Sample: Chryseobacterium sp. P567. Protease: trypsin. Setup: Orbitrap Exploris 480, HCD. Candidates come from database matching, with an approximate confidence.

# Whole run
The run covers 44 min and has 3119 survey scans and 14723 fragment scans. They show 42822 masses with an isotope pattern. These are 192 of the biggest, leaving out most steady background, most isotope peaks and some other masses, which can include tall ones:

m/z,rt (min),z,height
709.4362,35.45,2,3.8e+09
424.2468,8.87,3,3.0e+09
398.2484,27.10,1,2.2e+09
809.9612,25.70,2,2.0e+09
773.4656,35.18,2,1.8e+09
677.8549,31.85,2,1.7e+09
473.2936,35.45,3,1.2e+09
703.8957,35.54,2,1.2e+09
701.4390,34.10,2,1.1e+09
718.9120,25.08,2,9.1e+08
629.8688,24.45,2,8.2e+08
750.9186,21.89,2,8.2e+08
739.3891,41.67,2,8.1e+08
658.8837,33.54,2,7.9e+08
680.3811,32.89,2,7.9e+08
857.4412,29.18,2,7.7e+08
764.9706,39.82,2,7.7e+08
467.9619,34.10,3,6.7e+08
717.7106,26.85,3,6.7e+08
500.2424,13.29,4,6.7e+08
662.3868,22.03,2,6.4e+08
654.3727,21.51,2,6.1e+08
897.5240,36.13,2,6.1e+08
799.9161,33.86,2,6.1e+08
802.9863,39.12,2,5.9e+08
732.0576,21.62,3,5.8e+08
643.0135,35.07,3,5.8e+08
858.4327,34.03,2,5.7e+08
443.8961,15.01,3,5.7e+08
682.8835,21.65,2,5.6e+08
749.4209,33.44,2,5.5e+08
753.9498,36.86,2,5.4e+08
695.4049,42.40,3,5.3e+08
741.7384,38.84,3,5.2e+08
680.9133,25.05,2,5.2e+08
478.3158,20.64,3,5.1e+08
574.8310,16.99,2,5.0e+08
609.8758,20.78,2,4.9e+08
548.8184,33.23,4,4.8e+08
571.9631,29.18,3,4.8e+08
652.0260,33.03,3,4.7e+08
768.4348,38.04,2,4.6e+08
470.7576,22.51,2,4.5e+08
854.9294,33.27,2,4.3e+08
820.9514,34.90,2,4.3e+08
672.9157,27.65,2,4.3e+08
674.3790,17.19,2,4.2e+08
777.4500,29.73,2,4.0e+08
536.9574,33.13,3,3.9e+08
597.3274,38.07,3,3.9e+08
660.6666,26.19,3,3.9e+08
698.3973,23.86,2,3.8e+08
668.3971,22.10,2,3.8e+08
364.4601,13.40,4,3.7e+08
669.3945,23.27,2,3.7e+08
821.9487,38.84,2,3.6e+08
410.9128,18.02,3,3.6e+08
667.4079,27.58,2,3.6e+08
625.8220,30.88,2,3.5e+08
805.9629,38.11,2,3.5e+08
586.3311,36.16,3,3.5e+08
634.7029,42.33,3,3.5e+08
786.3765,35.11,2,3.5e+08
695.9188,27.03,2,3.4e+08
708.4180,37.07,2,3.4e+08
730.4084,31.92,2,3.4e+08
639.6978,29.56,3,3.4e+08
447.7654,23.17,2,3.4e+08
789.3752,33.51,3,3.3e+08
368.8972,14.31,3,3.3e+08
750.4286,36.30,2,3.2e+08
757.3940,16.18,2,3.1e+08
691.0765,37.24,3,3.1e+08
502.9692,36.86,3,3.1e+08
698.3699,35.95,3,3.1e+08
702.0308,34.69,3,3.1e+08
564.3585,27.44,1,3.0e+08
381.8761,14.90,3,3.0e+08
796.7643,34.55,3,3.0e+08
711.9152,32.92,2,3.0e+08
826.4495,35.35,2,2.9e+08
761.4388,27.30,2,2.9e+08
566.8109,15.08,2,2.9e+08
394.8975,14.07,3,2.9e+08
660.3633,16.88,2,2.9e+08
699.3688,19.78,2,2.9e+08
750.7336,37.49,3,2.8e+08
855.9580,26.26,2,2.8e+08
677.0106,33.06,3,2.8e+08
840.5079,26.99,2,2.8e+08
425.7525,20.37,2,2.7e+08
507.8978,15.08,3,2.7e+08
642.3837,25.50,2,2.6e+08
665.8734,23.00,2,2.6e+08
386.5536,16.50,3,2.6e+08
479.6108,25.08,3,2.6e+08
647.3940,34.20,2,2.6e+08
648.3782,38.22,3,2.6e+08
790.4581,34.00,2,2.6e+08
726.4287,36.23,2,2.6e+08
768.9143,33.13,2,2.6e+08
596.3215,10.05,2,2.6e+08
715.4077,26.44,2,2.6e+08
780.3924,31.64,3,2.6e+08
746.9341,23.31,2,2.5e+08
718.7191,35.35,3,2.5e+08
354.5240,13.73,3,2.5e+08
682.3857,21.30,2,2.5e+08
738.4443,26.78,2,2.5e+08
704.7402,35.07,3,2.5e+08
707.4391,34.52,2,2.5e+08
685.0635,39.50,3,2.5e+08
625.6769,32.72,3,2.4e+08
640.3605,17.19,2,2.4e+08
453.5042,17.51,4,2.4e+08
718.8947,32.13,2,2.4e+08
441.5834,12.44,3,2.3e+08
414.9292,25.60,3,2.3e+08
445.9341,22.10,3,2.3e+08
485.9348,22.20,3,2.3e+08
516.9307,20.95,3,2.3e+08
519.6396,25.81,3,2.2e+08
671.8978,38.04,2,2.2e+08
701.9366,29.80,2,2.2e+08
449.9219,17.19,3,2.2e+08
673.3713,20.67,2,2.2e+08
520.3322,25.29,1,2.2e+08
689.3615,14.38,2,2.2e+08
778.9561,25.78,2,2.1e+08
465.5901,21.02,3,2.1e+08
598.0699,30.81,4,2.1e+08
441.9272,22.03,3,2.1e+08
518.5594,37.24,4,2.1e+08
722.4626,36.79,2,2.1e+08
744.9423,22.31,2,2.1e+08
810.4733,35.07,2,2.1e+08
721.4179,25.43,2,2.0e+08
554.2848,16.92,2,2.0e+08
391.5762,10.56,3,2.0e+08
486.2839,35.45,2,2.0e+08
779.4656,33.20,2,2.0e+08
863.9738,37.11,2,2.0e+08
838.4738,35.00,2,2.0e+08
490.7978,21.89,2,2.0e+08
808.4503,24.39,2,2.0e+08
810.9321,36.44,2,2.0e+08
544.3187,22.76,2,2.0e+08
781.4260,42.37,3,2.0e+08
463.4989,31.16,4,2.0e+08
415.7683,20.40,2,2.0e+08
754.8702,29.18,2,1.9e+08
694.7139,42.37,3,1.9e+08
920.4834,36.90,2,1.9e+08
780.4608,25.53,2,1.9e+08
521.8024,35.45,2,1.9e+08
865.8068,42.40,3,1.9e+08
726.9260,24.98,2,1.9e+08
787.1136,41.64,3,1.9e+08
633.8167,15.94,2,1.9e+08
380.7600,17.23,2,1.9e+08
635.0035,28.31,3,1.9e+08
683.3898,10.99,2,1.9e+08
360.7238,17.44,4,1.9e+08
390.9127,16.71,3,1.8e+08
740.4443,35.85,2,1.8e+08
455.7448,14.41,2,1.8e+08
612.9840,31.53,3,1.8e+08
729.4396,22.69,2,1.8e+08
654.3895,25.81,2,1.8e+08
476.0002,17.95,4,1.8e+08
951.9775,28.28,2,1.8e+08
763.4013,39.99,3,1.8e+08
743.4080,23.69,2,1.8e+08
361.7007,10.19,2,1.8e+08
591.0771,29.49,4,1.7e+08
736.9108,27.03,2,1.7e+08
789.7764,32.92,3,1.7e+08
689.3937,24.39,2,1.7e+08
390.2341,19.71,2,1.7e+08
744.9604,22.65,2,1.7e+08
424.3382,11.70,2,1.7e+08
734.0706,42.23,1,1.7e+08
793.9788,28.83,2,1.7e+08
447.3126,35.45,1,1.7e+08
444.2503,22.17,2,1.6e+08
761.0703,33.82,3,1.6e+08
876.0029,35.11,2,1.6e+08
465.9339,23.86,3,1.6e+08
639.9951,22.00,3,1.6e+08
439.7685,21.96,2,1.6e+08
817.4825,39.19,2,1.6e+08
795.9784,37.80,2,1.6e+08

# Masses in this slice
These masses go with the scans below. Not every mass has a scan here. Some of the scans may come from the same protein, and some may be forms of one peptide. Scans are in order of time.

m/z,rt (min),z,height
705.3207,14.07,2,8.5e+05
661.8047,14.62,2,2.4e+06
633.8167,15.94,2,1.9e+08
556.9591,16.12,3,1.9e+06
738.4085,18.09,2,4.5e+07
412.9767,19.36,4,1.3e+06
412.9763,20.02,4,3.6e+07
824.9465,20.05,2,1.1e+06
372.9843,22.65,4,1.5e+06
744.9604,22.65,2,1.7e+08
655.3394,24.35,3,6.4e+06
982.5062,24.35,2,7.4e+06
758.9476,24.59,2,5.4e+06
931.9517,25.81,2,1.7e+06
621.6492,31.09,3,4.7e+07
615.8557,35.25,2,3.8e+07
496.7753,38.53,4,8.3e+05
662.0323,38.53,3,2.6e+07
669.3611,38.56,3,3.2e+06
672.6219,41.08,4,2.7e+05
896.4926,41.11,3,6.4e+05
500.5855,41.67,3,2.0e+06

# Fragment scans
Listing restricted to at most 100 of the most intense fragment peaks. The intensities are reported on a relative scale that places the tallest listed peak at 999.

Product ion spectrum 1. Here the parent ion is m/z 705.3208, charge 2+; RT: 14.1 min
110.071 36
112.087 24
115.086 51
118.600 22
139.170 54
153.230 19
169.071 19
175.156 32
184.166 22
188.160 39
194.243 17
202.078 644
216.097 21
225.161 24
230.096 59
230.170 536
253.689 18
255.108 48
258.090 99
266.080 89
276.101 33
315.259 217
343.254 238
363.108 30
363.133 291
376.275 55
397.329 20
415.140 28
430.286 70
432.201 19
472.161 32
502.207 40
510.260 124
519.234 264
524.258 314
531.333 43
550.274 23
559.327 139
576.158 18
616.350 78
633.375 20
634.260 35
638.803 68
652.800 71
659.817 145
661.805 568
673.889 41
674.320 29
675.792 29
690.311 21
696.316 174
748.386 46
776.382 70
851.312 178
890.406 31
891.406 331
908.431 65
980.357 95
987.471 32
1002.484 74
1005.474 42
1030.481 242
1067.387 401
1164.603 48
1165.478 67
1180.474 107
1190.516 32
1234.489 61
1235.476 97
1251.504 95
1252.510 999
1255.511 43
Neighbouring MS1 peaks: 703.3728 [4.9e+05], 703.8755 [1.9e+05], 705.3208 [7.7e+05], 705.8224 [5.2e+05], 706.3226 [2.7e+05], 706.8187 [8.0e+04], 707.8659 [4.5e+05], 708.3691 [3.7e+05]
Top candidate: (tmt)-ISEGC(cam)DRPC(cam)S (confident)
From: Ribosomal protein uS12 methylthiotransferase RimO (rimO, A0A0N1KS22, Chryseobacterium indologenes)
Ions assigned: 230.170 = cleaved tag; 1067.387 = y9; 891.406 = b6; 524.258 = b7^2; 363.133 = y3; 519.234 = y4; 1030.481 = b7-NH3; 343.254 = b1; 315.259 = a1; 851.312 = y7; 696.316 = precursor-H2O^2; 559.327 = b3; 258.090 = internal-PC(cam); 980.357 = y8; 266.080 = y2; 616.350 = b4; 652.800 = b9^2; 430.286 = b2; 776.382 = b5; 230.096 = internal-PC(cam)-CO; 748.386 = a5; 531.333 = a3; 502.207 = y4-NH3; 634.260 = y5; 112.087 = imm(R-NH3)

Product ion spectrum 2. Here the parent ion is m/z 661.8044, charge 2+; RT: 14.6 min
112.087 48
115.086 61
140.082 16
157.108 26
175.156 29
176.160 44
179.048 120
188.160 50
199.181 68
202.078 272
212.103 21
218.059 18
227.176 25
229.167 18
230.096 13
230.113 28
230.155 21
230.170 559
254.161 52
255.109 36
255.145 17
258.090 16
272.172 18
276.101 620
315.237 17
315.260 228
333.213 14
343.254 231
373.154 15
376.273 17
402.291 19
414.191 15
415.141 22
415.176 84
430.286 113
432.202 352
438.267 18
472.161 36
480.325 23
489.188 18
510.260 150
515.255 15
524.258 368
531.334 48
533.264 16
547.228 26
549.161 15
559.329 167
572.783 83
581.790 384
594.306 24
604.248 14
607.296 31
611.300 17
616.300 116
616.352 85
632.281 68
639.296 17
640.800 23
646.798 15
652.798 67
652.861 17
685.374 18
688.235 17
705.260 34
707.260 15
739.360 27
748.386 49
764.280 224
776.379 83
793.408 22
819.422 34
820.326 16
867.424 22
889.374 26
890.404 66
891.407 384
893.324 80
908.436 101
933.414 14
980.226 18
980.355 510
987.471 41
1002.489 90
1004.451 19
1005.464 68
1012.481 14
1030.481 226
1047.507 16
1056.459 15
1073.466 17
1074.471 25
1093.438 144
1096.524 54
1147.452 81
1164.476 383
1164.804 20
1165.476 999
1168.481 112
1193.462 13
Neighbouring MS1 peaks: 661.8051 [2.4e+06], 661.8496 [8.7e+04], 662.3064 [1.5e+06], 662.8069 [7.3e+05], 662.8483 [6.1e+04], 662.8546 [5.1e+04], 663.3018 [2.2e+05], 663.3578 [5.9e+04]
Against scan 1, this peptide measures about 87.03 Da lighter. Shared peaks include scan 1's b1, b2, b3, b4, b5, b6 and b7^2. Moved by the same mass: scan 1's y2 to 179.048 (y1 here), y3 to 276.101 (y2 here), y4 to 432.202 (y3 here), y5 to 547.228 (y4 here), y7 to 764.280 (y6 here).
Top candidate: (tmt)-ISEGC(cam)DRPC(cam) (confident)
From: Ribosomal protein uS12 methylthiotransferase RimO (rimO, A0A0N1KS22, Chryseobacterium indologenes)
Ions assigned: 276.101 = y2; 230.170 = cleaved tag; 980.355 = y8; 891.407 = b6; 524.258 = b7^2; 432.202 = y3; 343.254 = b1; 315.260 = a1; 1030.481 = b7-NH3; 764.280 = y6; 559.329 = b3; 179.048 = y1; 430.286 = b2; 616.352 = b4; 415.176 = y3-NH3; 776.379 = b5; 572.783 = b8^2; 893.324 = y7; 652.798 = precursor-H2O^2; 254.161 = internal-RP; 748.386 = a5; 531.334 = a3; 112.087 = imm(R-NH3); 547.228 = y4; 402.291 = a2; 489.188 = internal-GC(cam)DR; 218.059 = internal-GC(cam); 258.090 = y2-H2O; 1047.507 = b7; 414.191 = y3-H2O; 515.255 = b7-H2O^2; 707.260 = y5

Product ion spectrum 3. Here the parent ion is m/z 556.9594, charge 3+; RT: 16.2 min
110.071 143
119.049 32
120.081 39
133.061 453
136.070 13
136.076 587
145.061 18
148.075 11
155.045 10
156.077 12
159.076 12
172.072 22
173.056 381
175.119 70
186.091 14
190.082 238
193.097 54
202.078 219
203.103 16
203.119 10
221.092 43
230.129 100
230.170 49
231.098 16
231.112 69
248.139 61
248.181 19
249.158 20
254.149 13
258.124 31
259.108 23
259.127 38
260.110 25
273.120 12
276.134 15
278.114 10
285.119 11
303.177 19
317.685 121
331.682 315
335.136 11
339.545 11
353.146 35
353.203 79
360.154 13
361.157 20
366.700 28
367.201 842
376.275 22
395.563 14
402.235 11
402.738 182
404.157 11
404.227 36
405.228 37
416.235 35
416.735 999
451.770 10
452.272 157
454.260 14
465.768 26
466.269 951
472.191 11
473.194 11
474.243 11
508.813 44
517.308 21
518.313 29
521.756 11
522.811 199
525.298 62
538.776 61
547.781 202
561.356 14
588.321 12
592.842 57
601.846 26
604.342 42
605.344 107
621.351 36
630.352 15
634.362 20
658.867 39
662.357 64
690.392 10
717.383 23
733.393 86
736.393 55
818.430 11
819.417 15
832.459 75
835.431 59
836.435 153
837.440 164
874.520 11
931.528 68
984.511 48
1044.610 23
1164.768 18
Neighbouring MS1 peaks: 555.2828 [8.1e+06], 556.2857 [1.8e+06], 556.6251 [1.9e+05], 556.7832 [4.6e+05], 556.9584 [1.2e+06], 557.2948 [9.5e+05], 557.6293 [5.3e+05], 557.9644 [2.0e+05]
Top candidate: (tmt)-HSAHAVVIASGGYGN (confident)
From: succinate dehydrogenase (EU348_02085, A0A411DI48, Chryseobacterium indologenes)
Ions assigned: 416.735 = b6^2; 466.269 = b7^2; 367.201 = b5^2; 136.076 = imm(Y); 133.061 = y1; 173.056 = y2-NH3; 331.682 = b4^2; 190.082 = y2; 522.811 = b8^2; 110.071 = imm(H); 733.393 = b5; 832.459 = b6; 931.528 = b7; 662.357 = b4; 525.298 = b3; 592.842 = b10-H2O^2; 193.097 = internal-GY-CO; 230.170 = cleaved tag; 221.092 = internal-GY; 658.867 = b12^2; 621.351 = b11-H2O^2; 353.146 = y3; 601.846 = b10^2; 1044.610 = b8; 172.072 = y2-H2O; 634.362 = a4; 145.061 = internal-SG; 630.352 = b11^2; 454.260 = b2; 254.149 = b3-H2O^2; 273.120 = internal-ASGG; 159.076 = internal-SA; 335.136 = y3-H2O; 278.114 = internal-GGY

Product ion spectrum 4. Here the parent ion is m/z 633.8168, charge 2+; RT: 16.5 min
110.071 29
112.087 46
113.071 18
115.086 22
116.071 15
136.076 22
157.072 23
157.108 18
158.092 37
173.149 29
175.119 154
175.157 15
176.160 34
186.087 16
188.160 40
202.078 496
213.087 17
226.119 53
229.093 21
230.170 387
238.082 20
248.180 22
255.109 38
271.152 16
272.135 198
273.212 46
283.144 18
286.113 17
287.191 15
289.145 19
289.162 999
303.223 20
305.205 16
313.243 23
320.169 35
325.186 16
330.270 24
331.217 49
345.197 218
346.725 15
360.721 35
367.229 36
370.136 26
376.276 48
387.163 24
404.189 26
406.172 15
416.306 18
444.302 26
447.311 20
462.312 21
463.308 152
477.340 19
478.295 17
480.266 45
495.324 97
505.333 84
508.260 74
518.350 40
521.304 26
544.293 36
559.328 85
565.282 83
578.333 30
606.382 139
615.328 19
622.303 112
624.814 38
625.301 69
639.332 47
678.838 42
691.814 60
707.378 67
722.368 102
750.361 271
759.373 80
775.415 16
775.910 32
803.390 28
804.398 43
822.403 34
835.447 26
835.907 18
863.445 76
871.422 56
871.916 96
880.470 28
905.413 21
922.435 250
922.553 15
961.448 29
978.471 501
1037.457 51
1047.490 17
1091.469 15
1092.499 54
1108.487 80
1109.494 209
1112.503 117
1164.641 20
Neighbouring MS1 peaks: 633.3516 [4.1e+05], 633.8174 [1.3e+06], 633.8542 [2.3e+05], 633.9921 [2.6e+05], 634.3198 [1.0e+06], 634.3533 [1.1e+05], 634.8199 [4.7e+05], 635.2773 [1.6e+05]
Top candidate: (tmt)-DYGGQLDNR (confident)
From: succinate dehydrogenase (EU348_02085, A0A411DI48, Chryseobacterium indologenes)
Ions assigned: 289.162 = y2; 978.471 = b7; 230.170 = cleaved tag; 750.361 = b5; 922.435 = y8; 345.197 = b1; 272.135 = y2-NH3; 175.119 = y1; 622.303 = b4; 722.368 = a5; 565.282 = b3; 759.373 = y7; 863.445 = b6; 508.260 = b2; 625.301 = precursor-NH3^2; 112.087 = imm(R-NH3); 480.266 = a2; 624.814 = precursor-H2O^2; 158.092 = y1-NH3; 961.448 = b7-NH3; 835.447 = a6; 404.189 = y3; 387.163 = y3-NH3; 136.076 = imm(Y); 905.413 = y8-NH3; 157.108 = y1-H2O; 271.152 = y2-H2O; 186.087 = internal-GQ; 406.172 = internal-YGGQ

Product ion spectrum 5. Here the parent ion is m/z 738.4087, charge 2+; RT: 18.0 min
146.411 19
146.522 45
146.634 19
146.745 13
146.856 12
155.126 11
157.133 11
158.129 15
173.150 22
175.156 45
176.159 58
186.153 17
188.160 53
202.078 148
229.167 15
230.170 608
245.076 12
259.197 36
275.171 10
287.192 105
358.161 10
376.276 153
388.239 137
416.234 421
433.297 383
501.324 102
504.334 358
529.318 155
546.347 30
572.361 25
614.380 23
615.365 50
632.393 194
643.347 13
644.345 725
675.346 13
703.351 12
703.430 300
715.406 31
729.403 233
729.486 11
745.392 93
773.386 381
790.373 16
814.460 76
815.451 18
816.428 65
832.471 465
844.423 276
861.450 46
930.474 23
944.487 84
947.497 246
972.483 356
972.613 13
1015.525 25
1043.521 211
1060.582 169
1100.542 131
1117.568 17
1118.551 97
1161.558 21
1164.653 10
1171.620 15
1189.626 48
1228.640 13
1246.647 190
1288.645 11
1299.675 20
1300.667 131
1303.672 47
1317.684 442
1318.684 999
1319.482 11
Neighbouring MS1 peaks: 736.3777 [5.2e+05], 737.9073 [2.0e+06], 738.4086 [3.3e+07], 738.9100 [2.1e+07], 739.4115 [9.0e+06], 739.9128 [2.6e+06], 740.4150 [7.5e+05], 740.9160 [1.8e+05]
Top candidate: (tmt)-GEIDEAQAGK(tmt) (confident)
From: Efflux RND transporter periplasmic adaptor subunit (EU348_05145, A0A411DJS4, Chryseobacterium indologenes)
Ions assigned: 644.345 = b4; 230.170 = cleaved tag; 832.471 = y6; 416.234 = b2; 433.297 = y2; 773.386 = b5; 504.334 = y3; 972.483 = b7; 703.430 = y5; 844.423 = b6; 947.497 = y7; 729.403 = precursor-H2O^2; 1043.521 = b8; 632.393 = y4; 1060.582 = y8; 529.318 = b3; 376.276 = y1; 388.239 = a2; 1100.542 = b9; 287.192 = b1; 501.324 = a3; 745.392 = a5; 944.487 = a7; 814.460 = y6-H2O; 816.428 = a6; 615.365 = y4-NH3; 1189.626 = y9; 259.197 = a1; 1015.525 = a8; 614.380 = y4-H2O; 930.474 = y7-NH3; 815.451 = y6-NH3; 1171.620 = y9-H2O; 245.076 = internal-DE; 358.161 = internal-EID

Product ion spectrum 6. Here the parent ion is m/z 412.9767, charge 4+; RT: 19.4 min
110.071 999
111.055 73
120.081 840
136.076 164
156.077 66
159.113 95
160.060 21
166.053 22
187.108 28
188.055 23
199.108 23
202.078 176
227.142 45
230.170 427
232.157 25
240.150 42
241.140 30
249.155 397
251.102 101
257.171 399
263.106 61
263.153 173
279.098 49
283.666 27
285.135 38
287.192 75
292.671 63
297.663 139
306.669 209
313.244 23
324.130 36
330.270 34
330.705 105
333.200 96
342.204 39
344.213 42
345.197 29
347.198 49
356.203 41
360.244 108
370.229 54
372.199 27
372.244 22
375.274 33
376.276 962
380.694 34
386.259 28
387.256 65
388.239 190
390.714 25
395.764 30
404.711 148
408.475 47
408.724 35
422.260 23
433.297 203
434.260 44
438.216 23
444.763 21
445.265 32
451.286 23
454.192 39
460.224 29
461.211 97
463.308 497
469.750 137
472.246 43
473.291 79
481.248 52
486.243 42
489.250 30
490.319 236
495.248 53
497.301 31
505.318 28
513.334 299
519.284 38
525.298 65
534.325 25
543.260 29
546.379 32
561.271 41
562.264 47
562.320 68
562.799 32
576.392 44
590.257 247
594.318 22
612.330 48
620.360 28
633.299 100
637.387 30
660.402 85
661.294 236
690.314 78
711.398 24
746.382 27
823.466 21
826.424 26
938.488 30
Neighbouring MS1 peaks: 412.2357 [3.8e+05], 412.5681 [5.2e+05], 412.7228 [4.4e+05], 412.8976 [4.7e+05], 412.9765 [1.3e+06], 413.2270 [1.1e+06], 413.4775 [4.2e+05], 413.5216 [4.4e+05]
Top candidate: (tmt)-GTHSVDYFHK(tmt) (confident)
From: succinate dehydrogenase (EU348_02085, A0A411DI48, Chryseobacterium indologenes)
Ions assigned: 110.071 = imm(H); 376.276 = y1; 120.081 = imm(F); 230.170 = cleaved tag; 257.171 = y2^2; 513.334 = y2; 306.669 = b4^2; 388.239 = b2; 263.153 = b3^2; 136.076 = imm(Y); 404.711 = b6-H2O^2; 297.663 = b4-H2O^2; 469.750 = y5^2; 360.244 = a2; 330.705 = y3^2; 251.102 = internal-DY-CO; 159.113 = internal-SV-CO; 660.402 = y3; 287.192 = b1; 525.298 = b3; 370.229 = b2-H2O; 495.248 = b7^2; 279.098 = internal-DY; 347.198 = b5-H2O^2; 612.330 = b4; 408.475 = precursor-H2O^4; 486.243 = b7-H2O^2; 356.203 = b5^2; 519.284 = y6^2; 285.135 = internal-FH; 408.724 = precursor-NH3^4; 562.799 = y7^2; 497.301 = a3; 938.488 = y5; 187.108 = internal-SV; 826.424 = b6; 711.398 = b5; 594.318 = b4-H2O; 823.466 = y4

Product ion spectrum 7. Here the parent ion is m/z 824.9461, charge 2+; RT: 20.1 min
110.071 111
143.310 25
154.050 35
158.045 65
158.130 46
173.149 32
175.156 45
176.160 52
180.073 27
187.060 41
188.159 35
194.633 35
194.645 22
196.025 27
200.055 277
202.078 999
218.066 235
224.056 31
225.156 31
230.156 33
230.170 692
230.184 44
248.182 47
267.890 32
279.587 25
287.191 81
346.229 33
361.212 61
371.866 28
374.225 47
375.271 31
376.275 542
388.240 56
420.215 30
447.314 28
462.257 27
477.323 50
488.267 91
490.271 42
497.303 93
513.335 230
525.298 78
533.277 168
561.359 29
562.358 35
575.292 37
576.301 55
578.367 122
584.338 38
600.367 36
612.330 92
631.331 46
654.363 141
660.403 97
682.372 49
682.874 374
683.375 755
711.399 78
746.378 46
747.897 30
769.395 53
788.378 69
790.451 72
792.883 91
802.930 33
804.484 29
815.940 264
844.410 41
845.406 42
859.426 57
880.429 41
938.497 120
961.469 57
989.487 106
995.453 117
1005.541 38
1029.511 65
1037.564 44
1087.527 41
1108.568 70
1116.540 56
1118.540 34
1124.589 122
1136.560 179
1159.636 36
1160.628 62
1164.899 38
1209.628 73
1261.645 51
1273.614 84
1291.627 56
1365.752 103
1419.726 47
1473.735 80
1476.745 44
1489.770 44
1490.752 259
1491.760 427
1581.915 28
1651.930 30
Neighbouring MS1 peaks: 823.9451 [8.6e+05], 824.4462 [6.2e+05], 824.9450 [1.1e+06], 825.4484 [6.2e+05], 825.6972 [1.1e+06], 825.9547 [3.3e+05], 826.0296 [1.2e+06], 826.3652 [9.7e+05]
The same neutral mass as scan 6, at another charge. The peaks in common include scan 6's b2, b3, b4, b5, y1, y2, y3 and y5.
Top candidate: (tmt)-GTHSVDYFHK(tmt) (confident)
From: succinate dehydrogenase (EU348_02085, A0A411DI48, Chryseobacterium indologenes)
Ions assigned: 230.170 = cleaved tag; 376.275 = y1; 815.940 = precursor-H2O^2; 513.335 = y2; 1136.560 = b8; 1124.589 = y7; 938.497 = y5; 110.071 = imm(H); 989.487 = b7; 660.403 = y3; 497.303 = a3; 612.330 = b4; 1273.614 = b9; 287.191 = b1; 711.399 = b5; 525.298 = b3; 1108.568 = a8; 388.240 = b2; 1261.645 = y8; 631.331 = y8^2; 1037.564 = y6; 584.338 = a4; 1118.540 = b8-H2O

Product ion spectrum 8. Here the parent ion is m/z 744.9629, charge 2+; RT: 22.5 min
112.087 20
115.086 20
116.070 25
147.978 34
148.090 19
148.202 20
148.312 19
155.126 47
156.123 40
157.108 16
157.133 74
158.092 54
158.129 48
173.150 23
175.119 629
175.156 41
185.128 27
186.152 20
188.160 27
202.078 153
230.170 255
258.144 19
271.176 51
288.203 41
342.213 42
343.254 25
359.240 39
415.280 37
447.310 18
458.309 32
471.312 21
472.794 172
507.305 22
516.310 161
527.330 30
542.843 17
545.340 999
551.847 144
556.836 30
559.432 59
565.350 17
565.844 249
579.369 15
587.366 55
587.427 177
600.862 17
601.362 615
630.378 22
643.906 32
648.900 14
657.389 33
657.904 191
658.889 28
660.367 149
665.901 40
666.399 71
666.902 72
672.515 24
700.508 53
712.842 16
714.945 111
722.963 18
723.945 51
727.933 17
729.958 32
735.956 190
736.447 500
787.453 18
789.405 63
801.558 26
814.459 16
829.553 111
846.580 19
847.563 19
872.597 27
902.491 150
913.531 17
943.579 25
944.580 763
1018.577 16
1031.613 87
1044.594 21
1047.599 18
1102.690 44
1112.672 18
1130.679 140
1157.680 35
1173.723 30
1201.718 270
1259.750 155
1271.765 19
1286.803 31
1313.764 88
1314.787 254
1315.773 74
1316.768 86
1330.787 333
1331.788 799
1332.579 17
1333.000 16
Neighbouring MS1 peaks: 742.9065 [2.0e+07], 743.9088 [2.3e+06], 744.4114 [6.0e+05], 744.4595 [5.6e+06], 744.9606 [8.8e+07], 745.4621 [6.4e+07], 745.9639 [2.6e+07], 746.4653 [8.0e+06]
Top candidate: (tmt)-K(tmt)IEDSVAIR (confident)
From: succinate dehydrogenase (EU348_02085, A0A411DI48, Chryseobacterium indologenes)
Ions assigned: 545.340 = y5; 944.580 = b4; 175.119 = y1; 601.362 = b7^2; 736.447 = precursor-NH3^2; 1201.718 = b7; 230.170 = cleaved tag; 565.844 = b6^2; 657.904 = b8^2; 735.956 = precursor-H2O^2; 587.427 = b1; 472.794 = b4^2; 516.310 = b5^2; 902.491 = y8; 660.367 = y6; 1130.679 = b6; 829.553 = b3; 1031.613 = b5; 157.133 = internal-AI-CO; 789.405 = y7; 559.432 = a1; 158.092 = y1-NH3; 700.508 = b2; 271.176 = y2-NH3; 1102.690 = a6; 342.213 = y3-NH3; 288.203 = y2; 359.240 = y3; 458.309 = y4; 1173.723 = a7; 556.836 = b6-H2O^2; 527.330 = y5-H2O; 185.128 = internal-AI; 801.558 = a3; 672.515 = a2; 507.305 = b5-H2O^2; 112.087 = imm(R-NH3); 258.144 = internal-SVA; 1112.672 = b6-H2O; 157.108 = y1-H2O; 648.900 = b8-H2O^2

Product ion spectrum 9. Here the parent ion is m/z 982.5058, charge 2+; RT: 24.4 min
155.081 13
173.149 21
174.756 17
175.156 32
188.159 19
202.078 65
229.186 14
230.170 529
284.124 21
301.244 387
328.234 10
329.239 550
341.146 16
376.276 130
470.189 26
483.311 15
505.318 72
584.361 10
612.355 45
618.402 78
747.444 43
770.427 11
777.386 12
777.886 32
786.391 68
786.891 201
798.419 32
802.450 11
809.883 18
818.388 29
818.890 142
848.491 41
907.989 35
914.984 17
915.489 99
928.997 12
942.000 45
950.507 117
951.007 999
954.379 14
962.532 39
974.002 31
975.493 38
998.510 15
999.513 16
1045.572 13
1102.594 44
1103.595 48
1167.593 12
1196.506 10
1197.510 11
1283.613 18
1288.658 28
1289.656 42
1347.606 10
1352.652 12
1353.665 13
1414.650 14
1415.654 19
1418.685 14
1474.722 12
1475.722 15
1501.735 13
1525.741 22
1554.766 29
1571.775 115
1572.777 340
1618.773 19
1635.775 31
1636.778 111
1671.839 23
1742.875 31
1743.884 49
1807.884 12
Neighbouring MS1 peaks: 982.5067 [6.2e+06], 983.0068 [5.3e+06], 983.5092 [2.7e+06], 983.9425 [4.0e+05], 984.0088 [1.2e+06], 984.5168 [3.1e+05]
Top candidate: (tmt)-VPGEGEGM(ox)NTELEK(tmt) (confident)
From: succinate dehydrogenase (EU348_02085, A0A411DI48, Chryseobacterium indologenes)
Ions assigned: 329.239 = b1; 230.170 = cleaved tag; 301.244 = a1; 376.276 = y1; 950.507 = precursor-CH4SO^2; 1571.775 = y13-CH4SO; 618.402 = y3; 505.318 = y2; 786.391 = y13-CH4SO^2; 1103.595 = y8-CH4SO+i; 612.355 = b4; 1102.594 = y8-CH4SO; 747.444 = y4; 1289.656 = y10-CH4SO+i; 848.491 = y5; 962.532 = y6; 798.419 = b6; 1635.775 = y13; 818.388 = y13^2; 1288.658 = y10-CH4SO; 470.189 = internal-PGEGE; 284.124 = internal-PGE; 809.883 = y13-NH3^2; 341.146 = internal-PGEG; 1475.722 = y12-CH4SO+i; 483.311 = b3; 1045.572 = y7-CH4SO; 1353.665 = y10+i; 1352.652 = y10; 1474.722 = y12-CH4SO; 770.427 = a6; 584.361 = a4

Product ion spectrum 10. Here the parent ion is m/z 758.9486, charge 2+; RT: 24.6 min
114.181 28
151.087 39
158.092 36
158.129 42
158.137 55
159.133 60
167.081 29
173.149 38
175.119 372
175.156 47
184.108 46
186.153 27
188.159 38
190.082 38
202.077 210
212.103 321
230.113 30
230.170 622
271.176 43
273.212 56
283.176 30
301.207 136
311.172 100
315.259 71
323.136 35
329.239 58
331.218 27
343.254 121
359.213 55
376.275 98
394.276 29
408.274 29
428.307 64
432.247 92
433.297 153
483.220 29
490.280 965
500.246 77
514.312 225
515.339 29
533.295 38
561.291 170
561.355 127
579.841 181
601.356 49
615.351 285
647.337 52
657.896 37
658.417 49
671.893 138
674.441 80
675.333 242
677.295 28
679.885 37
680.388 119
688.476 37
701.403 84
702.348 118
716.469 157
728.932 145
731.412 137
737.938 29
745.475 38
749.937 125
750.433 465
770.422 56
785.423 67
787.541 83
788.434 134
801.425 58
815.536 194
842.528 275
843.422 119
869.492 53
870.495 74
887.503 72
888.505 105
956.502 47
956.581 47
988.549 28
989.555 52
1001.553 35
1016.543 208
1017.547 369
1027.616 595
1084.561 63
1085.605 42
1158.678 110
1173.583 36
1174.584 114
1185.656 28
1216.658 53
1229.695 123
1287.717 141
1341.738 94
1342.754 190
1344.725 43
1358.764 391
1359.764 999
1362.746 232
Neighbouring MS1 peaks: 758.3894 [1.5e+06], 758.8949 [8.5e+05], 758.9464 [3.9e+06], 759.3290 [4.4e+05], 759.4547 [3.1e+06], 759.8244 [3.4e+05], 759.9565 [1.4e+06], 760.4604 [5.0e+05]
Top candidate: (tmt)-EK(tmt)VPDMAIR (confident)
From: Ribosomal protein uS12 methylthiotransferase RimO (rimO, A0A0N1KS22, Chryseobacterium indologenes)
Ions assigned: 490.280 = y4; 230.170 = cleaved tag; 1027.616 = b5; 750.433 = precursor-NH3^2; 175.119 = y1; 615.351 = b7^2; 514.312 = b5^2; 815.536 = b3; 716.469 = b2; 671.893 = b8^2; 749.937 = precursor-H2O^2; 1229.695 = b7; 787.541 = a3; 801.425 = y7; 359.213 = b1; 271.176 = y2-NH3; 688.476 = a2; 158.092 = y1-NH3; 331.218 = a1

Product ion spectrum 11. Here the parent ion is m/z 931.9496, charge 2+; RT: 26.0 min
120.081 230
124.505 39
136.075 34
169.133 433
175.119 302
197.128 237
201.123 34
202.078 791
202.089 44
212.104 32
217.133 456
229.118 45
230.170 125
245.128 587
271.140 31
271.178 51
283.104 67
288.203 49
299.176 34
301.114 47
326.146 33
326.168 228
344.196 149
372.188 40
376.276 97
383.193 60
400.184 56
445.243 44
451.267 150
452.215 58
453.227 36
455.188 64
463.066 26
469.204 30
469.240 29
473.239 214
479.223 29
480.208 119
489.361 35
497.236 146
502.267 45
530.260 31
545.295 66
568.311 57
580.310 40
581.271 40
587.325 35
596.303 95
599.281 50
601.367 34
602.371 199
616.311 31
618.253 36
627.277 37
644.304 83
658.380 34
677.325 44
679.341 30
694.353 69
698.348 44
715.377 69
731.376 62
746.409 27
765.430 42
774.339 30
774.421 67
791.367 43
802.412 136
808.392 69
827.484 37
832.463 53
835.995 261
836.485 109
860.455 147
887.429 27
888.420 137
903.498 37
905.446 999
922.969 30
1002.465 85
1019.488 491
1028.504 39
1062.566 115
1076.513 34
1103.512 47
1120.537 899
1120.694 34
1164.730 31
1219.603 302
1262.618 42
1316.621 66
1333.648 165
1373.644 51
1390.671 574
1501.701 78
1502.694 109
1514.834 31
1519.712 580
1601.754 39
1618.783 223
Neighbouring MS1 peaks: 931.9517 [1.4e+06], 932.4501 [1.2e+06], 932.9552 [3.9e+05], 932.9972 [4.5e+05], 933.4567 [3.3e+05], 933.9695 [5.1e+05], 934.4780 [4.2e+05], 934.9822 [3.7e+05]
Top candidate: FPVEGNVTNPNNEYIR (probable)
From: Efflux RND transporter periplasmic adaptor subunit (EU348_05145, A0A411DJS4, Chryseobacterium indologenes)
Ions assigned: 905.446 = y7; 1120.537 = y9; 245.128 = b2; 1519.712 = y13; 1390.671 = y12; 1019.488 = y8; 217.133 = a2; 169.133 = internal-PV-CO; 1219.603 = y10; 175.119 = y1; 197.128 = internal-PV; 120.081 = imm(F); 326.168 = internal-PVE; 1618.783 = y14; 473.239 = b4; 1333.648 = y11; 451.267 = y3; 344.196 = b3; 497.236 = internal-PVEGN; 888.420 = y7-NH3; 1502.694 = y13-NH3; 596.303 = internal-PVEGNV; 1002.465 = y8-NH3; 644.304 = b6; 1501.701 = y13-H2O; 808.392 = y6; 694.353 = y5; 283.104 = internal-EGN-H2O; 1316.621 = y11-NH3; 455.188 = internal-PNNE; 383.193 = internal-PVEG; 400.184 = internal-VEGN; 271.178 = y2-NH3; 1373.644 = y12-NH3; 288.203 = y2; 1103.512 = y9-NH3; 301.114 = internal-EGN; 229.118 = internal-VE; 502.267 = a5; 677.325 = y5-NH3; 445.243 = a4; 791.367 = y6-NH3; 580.310 = y4; 372.188 = internal-GNVT; 1601.754 = y14-NH3; 627.277 = b6-NH3; 618.253 = internal-PNNEY; 201.123 = internal-VT; 136.075 = imm(Y); 326.146 = internal-NPN; 212.104 = internal-NP; 271.140 = internal-GNV; 530.260 = b5; 616.311 = a6; 887.429 = y7-H2O

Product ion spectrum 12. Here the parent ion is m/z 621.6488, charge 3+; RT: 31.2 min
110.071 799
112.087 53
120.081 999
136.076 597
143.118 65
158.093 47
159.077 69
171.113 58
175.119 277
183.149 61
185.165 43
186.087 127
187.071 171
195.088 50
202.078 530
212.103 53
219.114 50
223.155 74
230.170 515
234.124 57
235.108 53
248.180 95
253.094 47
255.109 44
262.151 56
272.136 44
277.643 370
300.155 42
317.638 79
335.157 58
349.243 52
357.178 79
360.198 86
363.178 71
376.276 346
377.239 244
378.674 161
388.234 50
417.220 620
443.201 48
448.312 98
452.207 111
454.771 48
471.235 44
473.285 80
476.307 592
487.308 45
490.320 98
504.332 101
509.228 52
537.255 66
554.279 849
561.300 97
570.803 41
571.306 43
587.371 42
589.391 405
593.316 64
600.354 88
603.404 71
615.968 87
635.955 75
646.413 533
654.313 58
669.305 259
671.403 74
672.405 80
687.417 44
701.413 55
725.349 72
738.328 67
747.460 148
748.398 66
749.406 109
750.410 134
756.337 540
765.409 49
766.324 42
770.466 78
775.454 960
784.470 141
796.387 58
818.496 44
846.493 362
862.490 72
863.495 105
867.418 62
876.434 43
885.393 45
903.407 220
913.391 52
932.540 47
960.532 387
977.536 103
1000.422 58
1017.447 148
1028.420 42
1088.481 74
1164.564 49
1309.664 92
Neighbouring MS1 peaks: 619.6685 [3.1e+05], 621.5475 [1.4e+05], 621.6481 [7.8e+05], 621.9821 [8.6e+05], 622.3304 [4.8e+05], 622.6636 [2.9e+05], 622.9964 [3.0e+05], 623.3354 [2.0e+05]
Top candidate: (tmt)-FVIGEANFSDHGANR (confident)
From: succinate dehydrogenase (EU348_02085, A0A411DI48, Chryseobacterium indologenes)
Ions assigned: 120.081 = imm(F); 775.454 = b5; 554.279 = y5; 110.071 = imm(H); 417.220 = y4; 476.307 = b2; 756.337 = y7; 646.413 = b4; 230.170 = cleaved tag; 589.391 = b3; 960.532 = b7; 277.643 = y5^2; 846.493 = b6; 175.119 = y1; 669.305 = y6; 377.239 = b1; 903.407 = y8; 187.071 = internal-GE; 378.674 = y7^2; 747.460 = a5; 1017.447 = y9; 186.087 = internal-AN; 452.207 = y8^2; 448.312 = a2; 1309.664 = b10; 615.968 = precursor-NH3^3; 360.198 = y3; 1088.481 = y10; 159.077 = internal-GE-CO; 738.328 = y7-H2O; 537.255 = y5-NH3; 143.118 = internal-IG-CO; 171.113 = internal-IG; 335.157 = y6^2; 1000.422 = y9-NH3; 235.108 = internal-FS; 112.087 = imm(R-NH3); 349.243 = a1; 509.228 = y9^2; 195.088 = internal-HG; 443.201 = y8-H2O^2; 158.093 = y1-NH3; 932.540 = a7; 253.094 = internal-DH; 885.393 = y8-H2O; 818.496 = a6; 272.136 = y2-NH3; 300.155 = internal-IGE

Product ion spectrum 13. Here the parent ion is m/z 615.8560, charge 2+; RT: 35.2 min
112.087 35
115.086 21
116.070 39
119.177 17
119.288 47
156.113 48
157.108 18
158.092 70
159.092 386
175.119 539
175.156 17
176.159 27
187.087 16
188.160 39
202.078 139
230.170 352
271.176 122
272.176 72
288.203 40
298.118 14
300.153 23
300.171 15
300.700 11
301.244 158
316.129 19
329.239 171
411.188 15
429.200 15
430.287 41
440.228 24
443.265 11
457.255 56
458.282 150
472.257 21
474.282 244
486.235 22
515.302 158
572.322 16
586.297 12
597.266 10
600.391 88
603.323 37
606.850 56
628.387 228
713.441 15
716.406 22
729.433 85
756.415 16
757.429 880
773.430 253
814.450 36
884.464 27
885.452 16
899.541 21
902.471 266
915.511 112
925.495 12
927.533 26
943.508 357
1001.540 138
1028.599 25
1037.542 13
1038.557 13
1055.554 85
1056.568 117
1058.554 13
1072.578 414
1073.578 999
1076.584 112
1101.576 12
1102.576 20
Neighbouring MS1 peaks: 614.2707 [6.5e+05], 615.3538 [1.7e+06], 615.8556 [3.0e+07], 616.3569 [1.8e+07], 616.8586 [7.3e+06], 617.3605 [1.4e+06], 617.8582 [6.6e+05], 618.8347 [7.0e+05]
Top candidate: (tmt)-VEGIEWIR (confident)
From: Ribosomal protein uS12 methylthiotransferase RimO (rimO, A0A0N1KS22, Chryseobacterium indologenes)
Ions assigned: 757.429 = b5; 175.119 = y1; 159.092 = imm(W); 943.508 = b6; 230.170 = cleaved tag; 902.471 = y7; 773.430 = y6; 474.282 = y3; 628.387 = b4; 329.239 = b1; 515.302 = b3; 301.244 = a1; 458.282 = b2; 271.176 = y2-NH3; 915.511 = a6; 600.391 = a4; 729.433 = a5; 272.176 = internal-WI-CO; 158.092 = y1-NH3; 457.255 = y3-NH3; 606.850 = precursor-H2O^2; 430.287 = a2; 288.203 = y2; 603.323 = y4; 112.087 = imm(R-NH3); 884.464 = y7-H2O; 300.153 = internal-EGI; 486.235 = internal-GIEW; 716.406 = y5; 316.129 = internal-EW; 157.108 = y1-H2O; 885.452 = y7-NH3; 300.171 = internal-WI; 429.200 = internal-EGIE; 298.118 = internal-EW-H2O; 925.495 = b6-H2O; 586.297 = y4-NH3

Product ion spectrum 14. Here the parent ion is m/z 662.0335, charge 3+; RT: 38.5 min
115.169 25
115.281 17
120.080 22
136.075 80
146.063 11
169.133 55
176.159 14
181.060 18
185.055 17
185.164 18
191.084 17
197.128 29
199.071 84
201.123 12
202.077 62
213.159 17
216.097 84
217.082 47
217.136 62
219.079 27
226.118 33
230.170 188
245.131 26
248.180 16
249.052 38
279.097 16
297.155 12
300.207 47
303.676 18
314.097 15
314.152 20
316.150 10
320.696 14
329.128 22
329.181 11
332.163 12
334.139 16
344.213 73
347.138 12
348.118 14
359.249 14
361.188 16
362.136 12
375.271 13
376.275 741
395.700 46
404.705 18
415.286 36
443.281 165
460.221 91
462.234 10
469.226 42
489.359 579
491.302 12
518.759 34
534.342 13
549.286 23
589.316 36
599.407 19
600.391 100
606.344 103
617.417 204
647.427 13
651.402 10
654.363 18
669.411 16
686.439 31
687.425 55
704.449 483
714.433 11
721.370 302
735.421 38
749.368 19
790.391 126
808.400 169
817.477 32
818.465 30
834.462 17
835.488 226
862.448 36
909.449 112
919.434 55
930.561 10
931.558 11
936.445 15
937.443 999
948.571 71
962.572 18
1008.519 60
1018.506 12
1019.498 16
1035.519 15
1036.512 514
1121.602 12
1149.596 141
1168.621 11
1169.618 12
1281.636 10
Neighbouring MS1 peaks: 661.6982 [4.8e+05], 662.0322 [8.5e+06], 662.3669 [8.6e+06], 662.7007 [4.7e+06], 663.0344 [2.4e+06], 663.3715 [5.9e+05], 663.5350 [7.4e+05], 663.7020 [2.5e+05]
Top candidate: (tmt)-NVYDSEVLMSQLK(tmt) (confident)
From: Ribosomal protein uS12 methylthiotransferase RimO (rimO, A0A0N1KS22, Chryseobacterium indologenes)
Ions assigned: 937.443 = b6; 376.275 = y1; 489.359 = y2; 1036.512 = b7; 704.449 = y4; 721.370 = b4; 835.488 = y5; 617.417 = y3; 230.170 = cleaved tag; 808.400 = b5; 443.281 = b2; 1149.596 = b8; 790.391 = b5-H2O; 909.449 = a6; 606.344 = b3; 600.391 = y3-NH3; 460.221 = internal-LMSQ; 199.071 = internal-SE-H2O; 216.097 = internal-SQ; 136.075 = imm(Y); 344.213 = b1; 948.571 = y6; 217.136 = internal-LM-CO; 1008.519 = a7; 919.434 = b6-H2O; 687.425 = y4-NH3; 217.082 = internal-SE; 589.316 = b3-NH3; 415.286 = a2; 817.477 = y5-H2O; 686.439 = y4-H2O; 818.465 = y5-NH3; 219.079 = internal-MS; 245.131 = internal-LM; 329.128 = internal-MSQ-H2O; 314.152 = internal-LMS-H2O; 599.407 = y3-H2O; 185.164 = internal-VL-CO; 191.084 = internal-MS-CO; 213.159 = internal-VL; 279.097 = internal-YD; 359.249 = y1-NH3; 1121.602 = a8; 332.163 = internal-LMS; 1018.506 = b7-H2O; 347.138 = internal-MSQ; 329.181 = internal-SQL; 931.558 = y6-H2O+i; 930.561 = y6-H2O; 316.150 = internal-SEV

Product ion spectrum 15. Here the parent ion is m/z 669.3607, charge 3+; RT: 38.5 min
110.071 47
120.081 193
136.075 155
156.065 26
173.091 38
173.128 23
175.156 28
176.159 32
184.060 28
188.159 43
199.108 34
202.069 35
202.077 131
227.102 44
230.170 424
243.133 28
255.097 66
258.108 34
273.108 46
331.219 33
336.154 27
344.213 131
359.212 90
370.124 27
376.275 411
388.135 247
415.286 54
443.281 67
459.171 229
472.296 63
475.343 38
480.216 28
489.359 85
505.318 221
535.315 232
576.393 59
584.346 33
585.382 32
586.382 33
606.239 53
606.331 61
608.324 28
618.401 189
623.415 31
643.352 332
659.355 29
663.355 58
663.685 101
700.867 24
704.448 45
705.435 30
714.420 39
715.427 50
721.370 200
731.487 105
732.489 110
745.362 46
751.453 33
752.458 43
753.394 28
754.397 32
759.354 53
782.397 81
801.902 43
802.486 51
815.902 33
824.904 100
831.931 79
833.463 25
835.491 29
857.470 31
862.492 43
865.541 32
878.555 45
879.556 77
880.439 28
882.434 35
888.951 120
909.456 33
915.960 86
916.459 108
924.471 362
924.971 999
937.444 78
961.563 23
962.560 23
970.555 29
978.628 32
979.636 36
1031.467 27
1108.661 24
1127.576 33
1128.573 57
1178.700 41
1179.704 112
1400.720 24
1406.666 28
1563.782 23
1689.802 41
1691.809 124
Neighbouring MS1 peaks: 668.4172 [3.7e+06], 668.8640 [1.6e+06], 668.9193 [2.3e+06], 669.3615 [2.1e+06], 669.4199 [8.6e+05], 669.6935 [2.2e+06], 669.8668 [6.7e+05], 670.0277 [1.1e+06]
Top candidate: not identified

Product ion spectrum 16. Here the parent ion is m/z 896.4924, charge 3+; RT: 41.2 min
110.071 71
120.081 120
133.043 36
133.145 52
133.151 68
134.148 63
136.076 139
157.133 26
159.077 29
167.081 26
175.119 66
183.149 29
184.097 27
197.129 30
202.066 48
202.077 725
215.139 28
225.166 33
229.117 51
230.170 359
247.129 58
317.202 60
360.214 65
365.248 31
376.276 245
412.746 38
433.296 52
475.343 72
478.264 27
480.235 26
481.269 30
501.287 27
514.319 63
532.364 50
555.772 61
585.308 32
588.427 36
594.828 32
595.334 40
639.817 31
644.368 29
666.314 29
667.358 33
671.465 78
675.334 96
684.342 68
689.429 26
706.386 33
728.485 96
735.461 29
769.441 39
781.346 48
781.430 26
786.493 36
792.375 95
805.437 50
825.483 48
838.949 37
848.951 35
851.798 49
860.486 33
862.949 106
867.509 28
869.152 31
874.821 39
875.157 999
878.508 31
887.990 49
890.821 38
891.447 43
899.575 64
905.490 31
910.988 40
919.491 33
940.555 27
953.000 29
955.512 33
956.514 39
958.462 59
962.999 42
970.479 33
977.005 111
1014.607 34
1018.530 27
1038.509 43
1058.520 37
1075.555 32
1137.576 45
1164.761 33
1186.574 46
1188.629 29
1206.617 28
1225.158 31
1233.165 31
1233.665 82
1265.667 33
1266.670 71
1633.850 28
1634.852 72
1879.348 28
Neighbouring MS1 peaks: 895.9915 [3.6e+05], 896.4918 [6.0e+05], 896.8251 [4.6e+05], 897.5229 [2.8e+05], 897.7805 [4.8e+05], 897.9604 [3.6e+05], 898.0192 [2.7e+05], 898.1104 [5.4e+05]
Top candidate: (tmt)-STMQDVFVK(tmt)DDIDM(ox)LVK(tmt) (confident)
From: YceI family protein (EU348_16200, A0A411DQK2, Chryseobacterium indologenes)
Ions assigned: 875.157 = precursor-CH4SO^3; 230.170 = cleaved tag; 376.276 = y1; 120.081 = imm(F); 977.005 = b13^2; 862.949 = b11^2; 792.375 = b5; 671.465 = y4-CH4SO; 475.343 = y2; 899.575 = y6-CH4SO; 317.202 = b1; 805.437 = b10^2; 825.483 = y10^2; 1137.576 = b8; 891.447 = b6; 1038.509 = b7; 910.988 = b12-NH3^2; 890.821 = precursor-NH3^3; 786.493 = y5-CH4SO; 588.427 = y3; 1014.607 = y7-CH4SO; 919.491 = b12^2; 735.461 = y4

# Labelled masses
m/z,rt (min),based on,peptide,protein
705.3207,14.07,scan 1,(tmt)-ISEGC(cam)DRPC(cam)S,rimO
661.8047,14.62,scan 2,(tmt)-ISEGC(cam)DRPC(cam),rimO
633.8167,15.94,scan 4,(tmt)-DYGGQLDNR,succinate dehydrogenase (A0A411DI48)
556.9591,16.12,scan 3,(tmt)-HSAHAVVIASGGYGN,succinate dehydrogenase (A0A411DI48)
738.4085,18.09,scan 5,(tmt)-GEIDEAQAGK(tmt),Efflux RND transporter periplasmic adaptor subunit (A0A411DJS4)
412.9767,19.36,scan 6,(tmt)-GTHSVDYFHK(tmt),succinate dehydrogenase (A0A411DI48)
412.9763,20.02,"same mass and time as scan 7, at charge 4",(tmt)-GTHSVDYFHK(tmt),succinate dehydrogenase (A0A411DI48)
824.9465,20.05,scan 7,(tmt)-GTHSVDYFHK(tmt),succinate dehydrogenase (A0A411DI48)
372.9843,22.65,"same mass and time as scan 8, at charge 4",(tmt)-K(tmt)IEDSVAIR,succinate dehydrogenase (A0A411DI48)
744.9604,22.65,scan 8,(tmt)-K(tmt)IEDSVAIR,succinate dehydrogenase (A0A411DI48)
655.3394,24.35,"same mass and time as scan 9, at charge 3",(tmt)-VPGEGEGM(ox)NTELEK(tmt),succinate dehydrogenase (A0A411DI48)
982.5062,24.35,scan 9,(tmt)-VPGEGEGM(ox)NTELEK(tmt),succinate dehydrogenase (A0A411DI48)
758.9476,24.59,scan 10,(tmt)-EK(tmt)VPDMAIR,rimO
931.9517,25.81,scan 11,FPVEGNVTNPNNEYIR,Efflux RND transporter periplasmic adaptor subunit (A0A411DJS4)
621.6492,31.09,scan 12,(tmt)-FVIGEANFSDHGANR,succinate dehydrogenase (A0A411DI48)
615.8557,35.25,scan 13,(tmt)-VEGIEWIR,rimO
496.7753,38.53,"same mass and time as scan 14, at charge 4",(tmt)-NVYDSEVLMSQLK(tmt),rimO
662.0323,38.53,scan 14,(tmt)-NVYDSEVLMSQLK(tmt),rimO
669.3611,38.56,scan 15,unassigned,-
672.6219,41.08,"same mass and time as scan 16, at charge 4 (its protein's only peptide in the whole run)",(tmt)-STMQDVFVK(tmt)DDIDM(ox)LVK(tmt),YceI family protein (A0A411DQK2) (rests on one peptide)
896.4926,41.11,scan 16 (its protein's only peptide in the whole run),(tmt)-STMQDVFVK(tmt)DDIDM(ox)LVK(tmt),YceI family protein (A0A411DQK2) (rests on one peptide)
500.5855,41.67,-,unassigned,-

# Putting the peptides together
- Scans 1, 2, 10, 13 and 14: 5 peptides of Ribosomal protein uS12 methylthiotransferase RimO (rimO, A0A0N1KS22, Chryseobacterium indologenes). These scans cover residues 21-33, 144-153, 217-224 and 284-292 of its 433 residues.
- Scans 3, 4, 6, 7, 8, 9 and 12: 6 peptides of succinate dehydrogenase (EU348_02085, A0A411DI48, Chryseobacterium indologenes). These scans cover residues 138-146, 218-232, 299-307, 452-466, 526-535 and 574-587 of its 670 residues.
- Scans 5 and 11: 2 peptides of Efflux RND transporter periplasmic adaptor subunit (EU348_05145, A0A411DJS4, Chryseobacterium indologenes). These scans cover residues 246-255 and 294-309 of its 405 residues.